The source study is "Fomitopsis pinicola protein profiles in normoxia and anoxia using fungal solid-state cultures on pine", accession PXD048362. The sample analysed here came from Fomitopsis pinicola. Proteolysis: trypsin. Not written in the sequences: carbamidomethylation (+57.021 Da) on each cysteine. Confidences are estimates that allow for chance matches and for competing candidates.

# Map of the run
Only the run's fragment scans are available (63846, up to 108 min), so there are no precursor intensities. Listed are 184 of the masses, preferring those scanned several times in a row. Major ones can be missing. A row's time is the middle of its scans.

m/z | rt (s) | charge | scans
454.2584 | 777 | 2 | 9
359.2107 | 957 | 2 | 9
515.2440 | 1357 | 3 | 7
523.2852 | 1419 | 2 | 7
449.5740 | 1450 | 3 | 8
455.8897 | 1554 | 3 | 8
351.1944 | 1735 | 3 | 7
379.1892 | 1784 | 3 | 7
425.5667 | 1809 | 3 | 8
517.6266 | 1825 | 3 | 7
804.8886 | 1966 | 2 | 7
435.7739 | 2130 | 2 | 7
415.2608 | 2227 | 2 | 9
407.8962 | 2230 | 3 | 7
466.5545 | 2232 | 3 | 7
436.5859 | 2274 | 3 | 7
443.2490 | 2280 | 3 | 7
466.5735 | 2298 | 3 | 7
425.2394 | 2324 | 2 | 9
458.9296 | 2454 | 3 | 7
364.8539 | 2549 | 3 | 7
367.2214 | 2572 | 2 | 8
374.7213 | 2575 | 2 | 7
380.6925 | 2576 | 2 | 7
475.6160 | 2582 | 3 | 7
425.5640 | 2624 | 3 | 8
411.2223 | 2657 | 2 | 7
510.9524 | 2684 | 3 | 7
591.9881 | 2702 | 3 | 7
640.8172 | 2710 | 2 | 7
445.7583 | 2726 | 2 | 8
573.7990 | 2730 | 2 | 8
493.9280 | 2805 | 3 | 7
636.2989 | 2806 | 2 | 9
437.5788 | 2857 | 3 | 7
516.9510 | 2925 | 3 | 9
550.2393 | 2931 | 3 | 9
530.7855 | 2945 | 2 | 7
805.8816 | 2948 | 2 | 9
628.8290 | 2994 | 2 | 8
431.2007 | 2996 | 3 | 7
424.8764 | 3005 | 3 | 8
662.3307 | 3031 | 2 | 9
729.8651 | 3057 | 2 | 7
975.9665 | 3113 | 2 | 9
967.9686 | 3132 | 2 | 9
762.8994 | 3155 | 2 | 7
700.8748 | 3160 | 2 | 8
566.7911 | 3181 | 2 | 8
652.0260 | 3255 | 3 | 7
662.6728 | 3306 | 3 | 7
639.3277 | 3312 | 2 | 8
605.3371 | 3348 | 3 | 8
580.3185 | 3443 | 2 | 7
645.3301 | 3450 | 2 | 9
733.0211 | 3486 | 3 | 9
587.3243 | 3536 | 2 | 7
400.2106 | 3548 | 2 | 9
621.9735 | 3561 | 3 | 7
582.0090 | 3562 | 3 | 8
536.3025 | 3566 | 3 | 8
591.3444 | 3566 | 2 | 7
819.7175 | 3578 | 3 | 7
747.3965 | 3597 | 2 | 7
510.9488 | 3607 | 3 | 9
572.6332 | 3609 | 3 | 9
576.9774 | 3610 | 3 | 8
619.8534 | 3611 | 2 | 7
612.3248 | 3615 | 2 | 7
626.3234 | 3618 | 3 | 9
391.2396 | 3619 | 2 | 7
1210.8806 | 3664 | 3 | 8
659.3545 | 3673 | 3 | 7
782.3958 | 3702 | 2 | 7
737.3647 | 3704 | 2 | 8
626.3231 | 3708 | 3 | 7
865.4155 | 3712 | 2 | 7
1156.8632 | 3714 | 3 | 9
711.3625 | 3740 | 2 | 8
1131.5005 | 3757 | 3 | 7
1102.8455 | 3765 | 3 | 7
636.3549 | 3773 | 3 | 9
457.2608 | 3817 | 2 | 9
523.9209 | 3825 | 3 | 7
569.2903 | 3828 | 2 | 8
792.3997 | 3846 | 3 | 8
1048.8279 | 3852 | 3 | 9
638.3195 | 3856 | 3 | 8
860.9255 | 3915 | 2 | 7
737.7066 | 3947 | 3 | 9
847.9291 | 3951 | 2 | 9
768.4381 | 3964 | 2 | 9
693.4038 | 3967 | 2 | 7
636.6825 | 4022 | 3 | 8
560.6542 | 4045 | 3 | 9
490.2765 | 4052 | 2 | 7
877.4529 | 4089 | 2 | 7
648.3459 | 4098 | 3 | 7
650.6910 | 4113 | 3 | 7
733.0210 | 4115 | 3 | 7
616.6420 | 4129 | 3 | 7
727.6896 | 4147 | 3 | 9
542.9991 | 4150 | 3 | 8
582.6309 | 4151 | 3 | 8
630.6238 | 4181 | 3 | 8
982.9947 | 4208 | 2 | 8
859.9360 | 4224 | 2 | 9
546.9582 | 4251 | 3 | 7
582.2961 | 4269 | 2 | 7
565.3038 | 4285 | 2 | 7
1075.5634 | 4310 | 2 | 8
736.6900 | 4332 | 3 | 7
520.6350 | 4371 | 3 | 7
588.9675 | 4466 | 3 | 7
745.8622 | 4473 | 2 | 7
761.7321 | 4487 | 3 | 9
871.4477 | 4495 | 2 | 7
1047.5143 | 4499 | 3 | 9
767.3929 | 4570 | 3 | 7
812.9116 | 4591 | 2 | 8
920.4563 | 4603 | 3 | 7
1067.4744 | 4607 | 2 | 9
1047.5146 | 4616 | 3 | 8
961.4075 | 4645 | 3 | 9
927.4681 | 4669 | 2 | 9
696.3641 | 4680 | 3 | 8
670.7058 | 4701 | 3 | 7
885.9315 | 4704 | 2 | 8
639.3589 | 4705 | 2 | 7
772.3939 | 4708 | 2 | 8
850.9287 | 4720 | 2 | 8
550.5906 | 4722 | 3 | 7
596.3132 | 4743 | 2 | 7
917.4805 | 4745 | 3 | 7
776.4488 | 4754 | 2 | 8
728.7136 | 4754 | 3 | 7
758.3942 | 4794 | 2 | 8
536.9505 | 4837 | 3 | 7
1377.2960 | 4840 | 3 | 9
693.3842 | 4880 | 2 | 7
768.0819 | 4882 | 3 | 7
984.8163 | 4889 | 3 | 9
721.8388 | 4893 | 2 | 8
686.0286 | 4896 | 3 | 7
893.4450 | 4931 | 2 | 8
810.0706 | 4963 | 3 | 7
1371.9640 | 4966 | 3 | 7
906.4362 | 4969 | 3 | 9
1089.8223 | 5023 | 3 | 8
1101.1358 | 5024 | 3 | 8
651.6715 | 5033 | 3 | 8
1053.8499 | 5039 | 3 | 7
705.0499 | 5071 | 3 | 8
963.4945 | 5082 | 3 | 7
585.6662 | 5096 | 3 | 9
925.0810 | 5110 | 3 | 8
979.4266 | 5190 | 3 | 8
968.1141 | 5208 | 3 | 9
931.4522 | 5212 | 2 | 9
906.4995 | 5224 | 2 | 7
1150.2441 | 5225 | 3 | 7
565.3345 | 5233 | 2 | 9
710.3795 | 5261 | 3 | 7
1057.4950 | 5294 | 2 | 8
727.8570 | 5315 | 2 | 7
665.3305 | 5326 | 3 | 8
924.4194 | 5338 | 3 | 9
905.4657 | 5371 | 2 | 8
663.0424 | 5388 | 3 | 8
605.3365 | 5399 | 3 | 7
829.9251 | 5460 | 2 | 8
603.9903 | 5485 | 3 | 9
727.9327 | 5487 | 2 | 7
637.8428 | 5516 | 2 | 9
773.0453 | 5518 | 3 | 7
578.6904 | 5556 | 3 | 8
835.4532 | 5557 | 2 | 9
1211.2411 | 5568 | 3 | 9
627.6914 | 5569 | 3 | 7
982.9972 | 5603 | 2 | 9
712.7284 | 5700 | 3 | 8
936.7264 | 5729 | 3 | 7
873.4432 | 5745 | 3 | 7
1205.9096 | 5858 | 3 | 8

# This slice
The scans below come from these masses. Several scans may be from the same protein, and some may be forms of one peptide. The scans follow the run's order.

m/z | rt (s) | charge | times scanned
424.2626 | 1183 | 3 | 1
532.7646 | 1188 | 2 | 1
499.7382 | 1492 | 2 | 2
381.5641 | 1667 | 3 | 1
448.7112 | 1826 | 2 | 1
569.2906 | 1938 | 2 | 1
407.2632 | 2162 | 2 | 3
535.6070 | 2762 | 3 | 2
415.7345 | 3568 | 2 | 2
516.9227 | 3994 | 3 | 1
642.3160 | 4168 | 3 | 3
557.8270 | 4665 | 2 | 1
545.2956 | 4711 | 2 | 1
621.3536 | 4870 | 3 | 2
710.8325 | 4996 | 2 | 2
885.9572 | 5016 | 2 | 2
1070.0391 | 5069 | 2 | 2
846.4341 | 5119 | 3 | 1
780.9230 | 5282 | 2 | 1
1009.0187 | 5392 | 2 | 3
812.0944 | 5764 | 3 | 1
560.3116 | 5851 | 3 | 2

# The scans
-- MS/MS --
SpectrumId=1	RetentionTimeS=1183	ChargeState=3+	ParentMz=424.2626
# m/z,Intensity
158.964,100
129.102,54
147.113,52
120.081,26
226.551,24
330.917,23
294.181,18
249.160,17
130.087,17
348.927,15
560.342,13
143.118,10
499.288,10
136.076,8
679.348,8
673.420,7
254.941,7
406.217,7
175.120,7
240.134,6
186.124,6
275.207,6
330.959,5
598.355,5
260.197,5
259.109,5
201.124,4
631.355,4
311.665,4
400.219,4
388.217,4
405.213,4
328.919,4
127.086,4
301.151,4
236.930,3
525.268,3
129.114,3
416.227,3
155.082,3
Rank 1: GKDVVVLGVEKK (confident)
Protein: Proteasome subunit alpha type (FOMPIDRAFT_148258, S8G6Z7, Fomitopsis schrenkii)
Ion assignments: 147.11 y1 | 275.21 y2 | 560.34 y5 | 673.42 y6 | 186.12 b2 | 301.15 b3 | 400.22 b4 | 499.29 b5 | 598.36 b6 | 129.10 y1-18 | 130.09 y1-17

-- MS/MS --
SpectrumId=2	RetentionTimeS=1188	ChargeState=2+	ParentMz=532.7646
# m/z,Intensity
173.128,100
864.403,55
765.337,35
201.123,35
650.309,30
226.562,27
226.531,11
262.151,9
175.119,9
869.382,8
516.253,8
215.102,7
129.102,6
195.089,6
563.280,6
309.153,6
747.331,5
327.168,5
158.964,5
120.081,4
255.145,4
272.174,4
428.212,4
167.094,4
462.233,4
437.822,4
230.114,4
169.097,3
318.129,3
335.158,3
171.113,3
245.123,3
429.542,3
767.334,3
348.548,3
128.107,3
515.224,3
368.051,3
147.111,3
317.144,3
Rank 1: SIVDSTAESR (confident)
Protein: Uncharacterized protein (FOMPIDRAFT_1053948, S8DR29, Fomitopsis schrenkii)
Ion assignments: 175.12 y1 | 262.15 y2 | 462.23 y4 | 563.28 y5 | 650.31 y6 | 765.34 y7 | 864.40 y8 | 201.12 b2 | 245.12 y2-17 | 317.14 y6-17^2 | 747.33 y7-18 | 173.13 a2 | 215.10 internal-VD

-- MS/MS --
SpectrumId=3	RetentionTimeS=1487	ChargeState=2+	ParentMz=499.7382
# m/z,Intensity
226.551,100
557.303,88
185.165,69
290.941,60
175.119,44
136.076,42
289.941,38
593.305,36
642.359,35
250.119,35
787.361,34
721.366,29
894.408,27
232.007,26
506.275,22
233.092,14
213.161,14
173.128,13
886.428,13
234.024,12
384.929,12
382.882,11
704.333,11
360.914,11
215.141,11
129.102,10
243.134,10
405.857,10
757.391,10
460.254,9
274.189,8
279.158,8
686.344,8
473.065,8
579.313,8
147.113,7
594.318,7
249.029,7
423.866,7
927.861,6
Rank 1: NYQSPSFR (confident)
Protein: PhoD-like phosphatase metallophosphatase domain-containing protein (FOMPIDRAFT_1052580, S8DXM2, Fomitopsis schrenkii)
Ion assignments: 175.12 y1 | 506.28 y4 | 593.31 y5 | 721.37 y6 | 704.33 y6-17 | 250.12 a2 | 136.08 imm Y
Another precursor seems to contribute: LVDDPAVDR (2+, m/z 500.26): 213.16 b2 | 460.25 y4 | 557.30 y5 | 787.36 y7 | 886.43 y8

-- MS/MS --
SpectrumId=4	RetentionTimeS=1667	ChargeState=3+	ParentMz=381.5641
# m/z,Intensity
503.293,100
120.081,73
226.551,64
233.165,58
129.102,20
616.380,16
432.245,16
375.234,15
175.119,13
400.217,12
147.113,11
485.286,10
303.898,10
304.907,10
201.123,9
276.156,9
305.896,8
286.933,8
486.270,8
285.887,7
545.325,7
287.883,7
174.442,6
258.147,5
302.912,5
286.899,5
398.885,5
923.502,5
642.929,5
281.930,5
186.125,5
Compared with scan 1, this peptide measures about 128.10 Da lighter. Recurring here: that scan's b2, b4 and y1. Shifted by that mass: scan 1's y5 to 432.25 (y4 here), y6 to 545.33 (y5 here).
Rank 1: GKDVVVLGVEK (fairly confident)
Protein: Proteasome subunit alpha type (FOMPIDRAFT_148258, S8G6Z7, Fomitopsis schrenkii)
Ion assignments: 147.11 y1 | 276.16 y2 | 432.25 y4 | 545.33 y5 | 186.13 b2 | 400.22 b4 | 129.10 y1-18 | 258.15 y2-18

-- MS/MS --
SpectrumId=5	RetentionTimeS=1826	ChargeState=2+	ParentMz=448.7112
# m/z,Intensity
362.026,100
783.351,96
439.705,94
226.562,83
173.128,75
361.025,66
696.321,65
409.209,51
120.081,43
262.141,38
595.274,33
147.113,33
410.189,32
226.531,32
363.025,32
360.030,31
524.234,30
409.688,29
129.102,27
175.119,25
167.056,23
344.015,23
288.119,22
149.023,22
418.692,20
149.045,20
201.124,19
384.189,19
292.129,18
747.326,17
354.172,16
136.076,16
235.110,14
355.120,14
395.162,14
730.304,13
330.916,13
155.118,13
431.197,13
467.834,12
Rank 1: no reliable match
Some peaks fit a peptide that may have been co-isolated: LSTADFDK (2+, m/z 448.72): 147.11 y1 | 201.12 b2 | 262.14 y2 | 409.21 y3 | 524.23 y4 | 595.27 y5 | 696.32 y6 | 783.35 y7

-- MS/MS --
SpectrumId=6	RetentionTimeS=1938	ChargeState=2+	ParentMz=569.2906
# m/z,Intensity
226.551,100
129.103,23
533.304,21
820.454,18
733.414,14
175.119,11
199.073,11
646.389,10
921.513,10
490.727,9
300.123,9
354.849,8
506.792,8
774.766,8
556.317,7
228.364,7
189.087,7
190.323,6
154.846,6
Rank 1: DTTSSLALSSR (confident)
Protein: Pantoate--beta-alanine ligase (FOMPIDRAFT_1159617, S8EDF0, Fomitopsis schrenkii)
Ion assignments: 175.12 y1 | 533.30 y5 | 646.39 y6 | 733.41 y7 | 820.45 y8 | 921.51 y9 | 199.07 b2-18 | 300.12 b3-18 | 189.09 a2

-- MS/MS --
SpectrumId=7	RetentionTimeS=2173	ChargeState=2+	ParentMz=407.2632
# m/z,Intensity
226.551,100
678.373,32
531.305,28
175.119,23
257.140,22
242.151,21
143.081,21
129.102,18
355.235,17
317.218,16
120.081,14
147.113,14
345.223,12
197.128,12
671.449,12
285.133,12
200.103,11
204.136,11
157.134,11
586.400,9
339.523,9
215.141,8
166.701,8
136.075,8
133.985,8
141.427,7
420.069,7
Rank 1: AAGAILLGK (leaning); or AAGALLLGK (doubtful); or AAGAIILGK (doubtful)
The sequence fits with Ile and with Leu.
Protein: Amidase domain-containing protein (FOMPIDRAFT_1116650, S8EG58, Fomitopsis schrenkii)
Ion assignments for the first candidate: 147.11 y1 | 204.14 y2 | 317.22 y3 | 671.45 y7 | 143.08 b2 | 200.10 b3 | 129.10 y1-18

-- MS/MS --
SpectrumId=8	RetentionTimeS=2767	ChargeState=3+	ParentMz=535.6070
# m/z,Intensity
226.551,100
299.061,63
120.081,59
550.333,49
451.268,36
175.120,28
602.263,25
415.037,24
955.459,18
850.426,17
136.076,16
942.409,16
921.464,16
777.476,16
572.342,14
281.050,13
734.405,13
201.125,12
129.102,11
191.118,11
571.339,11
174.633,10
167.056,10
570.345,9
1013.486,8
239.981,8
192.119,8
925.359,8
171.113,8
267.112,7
Rank 1: ATEHYPEGGIVYLR (fairly confident)
Protein: Glycoside hydrolase family 5 domain-containing protein (FOMPIDRAFT_70674, S8E7T9, Fomitopsis schrenkii)
Ion assignments: 175.12 y1 | 451.27 y3 | 550.33 y4 | 777.48 y7 | 602.26 b5 | 942.41 b9 | 136.08 imm Y

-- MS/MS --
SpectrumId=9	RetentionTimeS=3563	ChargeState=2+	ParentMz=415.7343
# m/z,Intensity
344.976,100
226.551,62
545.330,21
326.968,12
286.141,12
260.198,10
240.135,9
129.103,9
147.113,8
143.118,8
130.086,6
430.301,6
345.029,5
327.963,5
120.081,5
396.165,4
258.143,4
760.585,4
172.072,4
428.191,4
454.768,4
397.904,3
Rank 1: DGIDGLLK (confident)
Protein: Amidase domain-containing protein (FOMPIDRAFT_1116650, S8EG58, Fomitopsis schrenkii)
Ion assignments: 147.11 y1 | 260.20 y2 | 430.30 y4 | 545.33 y5 | 286.14 b3 | 129.10 y1-18 | 130.09 y1-17 | 258.14 a3

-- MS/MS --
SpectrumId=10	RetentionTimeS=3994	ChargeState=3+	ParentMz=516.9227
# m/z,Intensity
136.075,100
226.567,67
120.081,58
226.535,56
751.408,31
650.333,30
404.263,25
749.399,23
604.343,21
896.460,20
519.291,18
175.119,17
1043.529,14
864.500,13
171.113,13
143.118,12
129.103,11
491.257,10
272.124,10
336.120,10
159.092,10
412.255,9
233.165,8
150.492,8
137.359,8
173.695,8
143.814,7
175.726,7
Rank 1: YGDVAFFVMDTRK (confident)
Protein: PhoD-like phosphatase metallophosphatase domain-containing protein (FOMPIDRAFT_1052580, S8DXM2, Fomitopsis schrenkii)
Ion assignments: 404.26 y3 | 519.29 y4 | 650.33 y5 | 749.40 y6 | 896.46 y7 | 1043.53 y8 | 336.12 b3 | 129.10 y1-18 | 272.12 internal-GDV | 120.08 imm F | 136.08 imm Y
Another precursor seems to contribute: GILFLTTNR (2+, m/z 517.80): 171.11 b2 | 175.12 y1 | 491.26 y4 | 604.34 y5 | 751.41 y6 | 864.50 y7

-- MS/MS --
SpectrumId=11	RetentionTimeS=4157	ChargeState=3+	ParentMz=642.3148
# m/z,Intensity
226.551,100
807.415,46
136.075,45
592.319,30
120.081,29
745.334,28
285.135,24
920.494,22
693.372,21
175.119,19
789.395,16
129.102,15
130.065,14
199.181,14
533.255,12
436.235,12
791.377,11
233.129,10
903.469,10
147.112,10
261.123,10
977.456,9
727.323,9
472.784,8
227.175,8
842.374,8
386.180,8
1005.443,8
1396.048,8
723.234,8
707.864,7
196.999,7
Rank 1: FHTFPDPYLNTGVNFR (confident)
Protein: PhoD-like phosphatase metallophosphatase domain-containing protein (FOMPIDRAFT_1052580, S8DXM2, Fomitopsis schrenkii)
Ion assignments: 175.12 y1 | 436.24 y3 | 592.32 y5 | 693.37 y6 | 807.42 y7 | 920.49 y8 | 285.14 b2 | 386.18 b3 | 533.26 b4 | 745.33 b6 | 842.37 b7 | 1005.44 b8 | 789.40 y7-18 | 903.47 y8-17 | 727.32 b6-18 | 977.46 a8 | 233.13 internal-PY-28 | 261.12 internal-PY | 120.08 imm F | 136.08 imm Y

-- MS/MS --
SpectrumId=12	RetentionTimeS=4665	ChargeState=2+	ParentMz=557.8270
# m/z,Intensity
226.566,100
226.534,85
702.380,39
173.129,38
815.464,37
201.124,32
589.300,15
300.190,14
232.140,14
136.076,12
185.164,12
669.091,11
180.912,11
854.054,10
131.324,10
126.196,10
Rank 1: SLVILDELGR (confident)
Protein: DNA mismatch repair protein (FOMPIDRAFT_1134950, S8EWV2, Fomitopsis schrenkii)
Ion assignments: 232.14 y2 | 589.30 y5 | 702.38 y6 | 815.46 y7 | 201.12 b2 | 300.19 b3 | 173.13 a2

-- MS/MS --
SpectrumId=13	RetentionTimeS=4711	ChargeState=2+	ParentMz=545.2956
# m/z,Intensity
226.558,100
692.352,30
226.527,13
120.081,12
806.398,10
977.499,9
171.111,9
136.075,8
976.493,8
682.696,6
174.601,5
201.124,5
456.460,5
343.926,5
Rank 1: IGLNPSRWF (fairly confident)
Protein: PhoD-like phosphatase metallophosphatase domain-containing protein (FOMPIDRAFT_1052580, S8DXM2, Fomitopsis schrenkii)
Ion assignments: 692.35 y5 | 806.40 y6 | 976.49 y8 | 171.11 b2 | 120.08 imm F | 977.50 y8 M+1

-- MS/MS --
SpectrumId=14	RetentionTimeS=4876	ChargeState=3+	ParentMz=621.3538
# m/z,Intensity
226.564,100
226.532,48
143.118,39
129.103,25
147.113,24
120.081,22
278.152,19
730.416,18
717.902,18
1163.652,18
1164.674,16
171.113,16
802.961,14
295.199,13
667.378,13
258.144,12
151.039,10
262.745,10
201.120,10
Rank 1: SGIGITGLGTFKPELIMK (fairly confident)
Protein: V-type proton ATPase proteolipid subunit (FOMPIDRAFT_1034415, S8EJA2, Fomitopsis schrenkii)
Ion assignments: 147.11 y1 | 278.15 y2 | 730.42 y6 | 1163.65 y10 | 667.38 y12^2 | 717.90 y13^2 | 802.96 y15^2 | 258.14 b3 | 129.10 y1-18 | 120.08 imm F

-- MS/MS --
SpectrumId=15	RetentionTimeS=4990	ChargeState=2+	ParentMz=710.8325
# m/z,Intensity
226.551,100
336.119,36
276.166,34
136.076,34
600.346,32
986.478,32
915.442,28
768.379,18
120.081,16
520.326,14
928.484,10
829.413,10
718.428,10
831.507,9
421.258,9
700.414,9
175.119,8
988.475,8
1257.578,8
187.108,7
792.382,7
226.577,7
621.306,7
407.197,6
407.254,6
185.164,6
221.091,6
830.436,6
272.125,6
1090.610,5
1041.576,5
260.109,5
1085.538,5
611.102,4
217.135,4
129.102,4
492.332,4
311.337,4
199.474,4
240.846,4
Against scan 10, the neutral mass is about 128.10 Da lighter. Recurring here: scan 10's b3. Shifted by that mass: scan 10's y3 to 276.17 (y2 here), y6 to 621.31 (y5 here), y7 to 768.38 (y6 here), y8 to 915.44 (y7 here).
Rank 1: YGDVAFFVMDTR (confident)
Protein: PhoD-like phosphatase metallophosphatase domain-containing protein (FOMPIDRAFT_1052580, S8DXM2, Fomitopsis schrenkii)
Ion assignments: 175.12 y1 | 276.17 y2 | 621.31 y5 | 768.38 y6 | 915.44 y7 | 986.48 y8 | 1085.54 y9 | 1257.58 y11 | 221.09 b2 | 336.12 b3 | 272.13 internal-GDV | 120.08 imm F | 136.08 imm Y
Another precursor seems to contribute: HAVLVPTIMQLVNDPVTQR (3+, m/z 711.06): 421.26 b4 | 520.33 b5 | 600.35 y5 | 718.43 b7 | 829.41 y7 | 831.51 b8 | 928.48 y8 | 1041.58 y9 | 1090.61 b10

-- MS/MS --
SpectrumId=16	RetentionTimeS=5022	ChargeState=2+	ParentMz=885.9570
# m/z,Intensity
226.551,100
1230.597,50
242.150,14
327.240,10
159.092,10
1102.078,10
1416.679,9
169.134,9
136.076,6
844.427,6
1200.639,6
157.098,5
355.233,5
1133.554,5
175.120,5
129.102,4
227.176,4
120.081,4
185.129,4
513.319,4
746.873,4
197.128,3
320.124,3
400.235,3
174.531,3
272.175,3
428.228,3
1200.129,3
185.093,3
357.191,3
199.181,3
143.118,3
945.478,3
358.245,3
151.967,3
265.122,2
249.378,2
Rank 1: LAGLWPSTTYEYTLR (confident)
Protein: PhoD-like phosphatase metallophosphatase domain-containing protein (FOMPIDRAFT_1052580, S8DXM2, Fomitopsis schrenkii)
Ion assignments: 175.12 y1 | 844.43 y6 | 945.48 y7 | 1133.55 y9 | 1230.60 y10 | 1416.68 y11 | 185.13 b2 | 242.15 b3 | 355.23 b4 | 327.24 a4 | 136.08 imm Y | 159.09 imm W

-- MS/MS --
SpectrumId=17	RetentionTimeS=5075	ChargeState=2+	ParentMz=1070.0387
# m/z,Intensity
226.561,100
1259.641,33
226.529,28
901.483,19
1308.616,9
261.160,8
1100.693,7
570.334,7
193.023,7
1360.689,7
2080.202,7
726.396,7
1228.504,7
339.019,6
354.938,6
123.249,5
Rank 1: FLASSCITPNFPYAPLQGR (fairly confident)
Protein: PhoD-like phosphatase metallophosphatase domain-containing protein (FOMPIDRAFT_1052580, S8DXM2, Fomitopsis schrenkii)
Ion assignments: 570.33 y5 | 901.48 y8 | 1259.64 y11 | 1360.69 y12 | 261.16 b2

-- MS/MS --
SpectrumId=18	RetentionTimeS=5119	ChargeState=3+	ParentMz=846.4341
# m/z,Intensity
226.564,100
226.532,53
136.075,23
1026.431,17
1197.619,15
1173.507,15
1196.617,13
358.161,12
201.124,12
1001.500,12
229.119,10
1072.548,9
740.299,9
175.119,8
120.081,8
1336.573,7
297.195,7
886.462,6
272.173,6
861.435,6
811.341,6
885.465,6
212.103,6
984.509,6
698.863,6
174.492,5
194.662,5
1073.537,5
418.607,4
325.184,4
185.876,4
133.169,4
Rank 1: no confident match
Some peaks fit a peptide that may have been co-isolated: DLEYFSQAGFDMDR (2+, m/z 847.36): 175.12 y1 | 229.12 b2 | 358.16 b3 | 740.30 y6 | 811.34 y7 | 1026.43 y9 | 1173.51 y10

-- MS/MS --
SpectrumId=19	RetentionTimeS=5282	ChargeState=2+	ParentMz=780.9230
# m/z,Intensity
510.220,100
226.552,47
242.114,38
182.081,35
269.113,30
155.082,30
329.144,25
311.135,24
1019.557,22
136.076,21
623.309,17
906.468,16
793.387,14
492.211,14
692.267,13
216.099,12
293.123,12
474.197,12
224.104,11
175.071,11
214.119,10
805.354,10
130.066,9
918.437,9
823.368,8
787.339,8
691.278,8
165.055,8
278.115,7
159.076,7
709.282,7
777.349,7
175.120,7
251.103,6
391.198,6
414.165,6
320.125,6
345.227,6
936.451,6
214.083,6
Rank 1: VNTNILIAFDDAVR (fairly confident)
Protein: Amidase domain-containing protein (FOMPIDRAFT_1116650, S8EG58, Fomitopsis schrenkii)
Ion assignments: 175.12 y1 | 345.23 y3 | 793.39 y7 | 906.47 y8 | 1019.56 y9 | 214.12 b2

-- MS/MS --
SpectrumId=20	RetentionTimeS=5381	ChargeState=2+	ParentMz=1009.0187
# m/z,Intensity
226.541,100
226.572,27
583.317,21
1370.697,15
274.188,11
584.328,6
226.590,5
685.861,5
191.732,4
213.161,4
Rank 1: VIEFGTPGYDELLPPDVR (tentative)
Protein: Uncharacterized protein (FOMPIDRAFT_1053948, S8DR29, Fomitopsis schrenkii), if the peptide is right
Ion assignments: 274.19 y2 | 583.32 y5 | 1370.70 y12 | 685.86 y12^2 | 213.16 b2

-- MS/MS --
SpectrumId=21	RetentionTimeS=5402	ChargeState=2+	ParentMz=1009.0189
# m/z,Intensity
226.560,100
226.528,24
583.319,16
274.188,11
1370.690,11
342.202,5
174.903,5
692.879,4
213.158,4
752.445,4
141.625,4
Rank 1: VIEFGTPGYDELLPPDVR (fairly confident)
Protein: Uncharacterized protein (FOMPIDRAFT_1053948, S8DR29, Fomitopsis schrenkii)
Ion assignments: 274.19 y2 | 583.32 y5 | 1370.69 y12 | 213.16 b2 | 342.20 b3

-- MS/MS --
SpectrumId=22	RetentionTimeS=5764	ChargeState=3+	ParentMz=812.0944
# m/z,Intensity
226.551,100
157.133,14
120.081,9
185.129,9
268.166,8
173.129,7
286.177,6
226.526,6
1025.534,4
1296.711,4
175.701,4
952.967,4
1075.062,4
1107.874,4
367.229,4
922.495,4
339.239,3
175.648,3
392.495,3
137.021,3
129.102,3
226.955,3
Rank 1: ALTVFSPDGHLFQVEYALEAVK (tentative)
Protein: Proteasome subunit alpha type (FOMPIDRAFT_148258, S8G6Z7, Fomitopsis schrenkii), if the peptide is right
Ion assignments: 922.50 y8 | 1296.71 y11 | 1025.53 y18^2 | 1075.06 y19^2 | 185.13 b2 | 286.18 b3 | 129.10 y1-18 | 268.17 b3-18 | 367.23 b4-18 | 157.13 a2 | 120.08 imm F

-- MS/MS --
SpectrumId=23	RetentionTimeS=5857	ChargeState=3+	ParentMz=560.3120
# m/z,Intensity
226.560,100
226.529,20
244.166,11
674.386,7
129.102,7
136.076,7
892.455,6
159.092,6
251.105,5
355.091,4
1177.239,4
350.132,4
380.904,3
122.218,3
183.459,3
Rank 1: IKGFDLLADYLWPK (tentative)
Protein: PhoD-like phosphatase metallophosphatase domain-containing protein (FOMPIDRAFT_1052580, S8DXM2, Fomitopsis schrenkii), if the peptide is right
Ion assignments: 244.17 y2 | 892.46 y7 | 674.39 b6 | 129.10 y1-18 | 136.08 imm Y | 159.09 imm W

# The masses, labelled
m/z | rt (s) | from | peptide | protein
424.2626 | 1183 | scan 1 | GKDVVVLGVEKK | Proteasome subunit alpha type (S8G6Z7)
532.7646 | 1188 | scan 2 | SIVDSTAESR | Uncharacterized protein (S8DR29)
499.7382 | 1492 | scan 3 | NYQSPSFR | PhoD-like phosphatase metallophosphatase domain-containing protein (S8DXM2)
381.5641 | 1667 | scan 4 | GKDVVVLGVEK | Proteasome subunit alpha type (S8G6Z7)
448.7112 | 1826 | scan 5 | no label | -
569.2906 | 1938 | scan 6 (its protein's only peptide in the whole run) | DTTSSLALSSR | Pantoate--beta-alanine ligase (S8EDF0) (rests on one peptide)
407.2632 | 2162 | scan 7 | AAGAILLGK (I or L uncertain) | Amidase domain-containing protein (S8EG58)
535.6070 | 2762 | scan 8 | ATEHYPEGGIVYLR | Glycoside hydrolase family 5 domain-containing protein (S8E7T9)
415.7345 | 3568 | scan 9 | DGIDGLLK | Amidase domain-containing protein (S8EG58)
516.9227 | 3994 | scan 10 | YGDVAFFVMDTRK | PhoD-like phosphatase metallophosphatase domain-containing protein (S8DXM2)
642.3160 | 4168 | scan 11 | FHTFPDPYLNTGVNFR | PhoD-like phosphatase metallophosphatase domain-containing protein (S8DXM2)
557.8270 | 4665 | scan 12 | SLVILDELGR | DNA mismatch repair protein (S8EWV2)
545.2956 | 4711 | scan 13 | IGLNPSRWF | PhoD-like phosphatase metallophosphatase domain-containing protein (S8DXM2)
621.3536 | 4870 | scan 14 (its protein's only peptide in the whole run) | SGIGITGLGTFKPELIMK | V-type proton ATPase proteolipid subunit (S8EJA2) (rests on one peptide)
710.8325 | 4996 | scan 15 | YGDVAFFVMDTR | PhoD-like phosphatase metallophosphatase domain-containing protein (S8DXM2)
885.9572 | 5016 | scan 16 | LAGLWPSTTYEYTLR | PhoD-like phosphatase metallophosphatase domain-containing protein (S8DXM2)
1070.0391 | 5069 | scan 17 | FLASSCITPNFPYAPLQGR | PhoD-like phosphatase metallophosphatase domain-containing protein (S8DXM2)
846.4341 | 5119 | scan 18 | no label | -
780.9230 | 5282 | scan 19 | VNTNILIAFDDAVR | Amidase domain-containing protein (S8EG58)
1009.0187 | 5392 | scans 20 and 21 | VIEFGTPGYDELLPPDVR | Uncharacterized protein (S8DR29)
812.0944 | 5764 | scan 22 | ALTVFSPDGHLFQVEYALEAVK (uncertain) | Proteasome subunit alpha type (S8G6Z7), if the peptide is right
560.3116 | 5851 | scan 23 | IKGFDLLADYLWPK (uncertain) | PhoD-like phosphatase metallophosphatase domain-containing protein (S8DXM2), if the peptide is right

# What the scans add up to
- Scans 1 and 4: 2 peptides of Proteasome subunit alpha type (FOMPIDRAFT_148258, S8G6Z7, Fomitopsis schrenkii). These scans cover residues 39-50 of its 265 residues. Scan 22 may belong here too.
- Scans 2 and 21: 2 peptides of Uncharacterized protein (FOMPIDRAFT_1053948, S8DR29, Fomitopsis schrenkii). These scans cover residues 100-117 and 170-179 of its 294 residues. Scan 20 may belong here too.
- Scans 3, 10, 11, 13, 15, 16 and 17: 7 peptides of PhoD-like phosphatase metallophosphatase domain-containing protein (FOMPIDRAFT_1052580, S8DXM2, Fomitopsis schrenkii). These scans cover residues 216-230, 246-280, 389-396, 458-470 and 699-707 of its 707 residues. Scan 23 may belong here too.
- Scans 7, 9 and 19: 3 peptides of Amidase domain-containing protein (FOMPIDRAFT_1116650, S8EG58, Fomitopsis schrenkii). These scans cover residues 122-130, 287-300 and 409-416 of its 519 residues.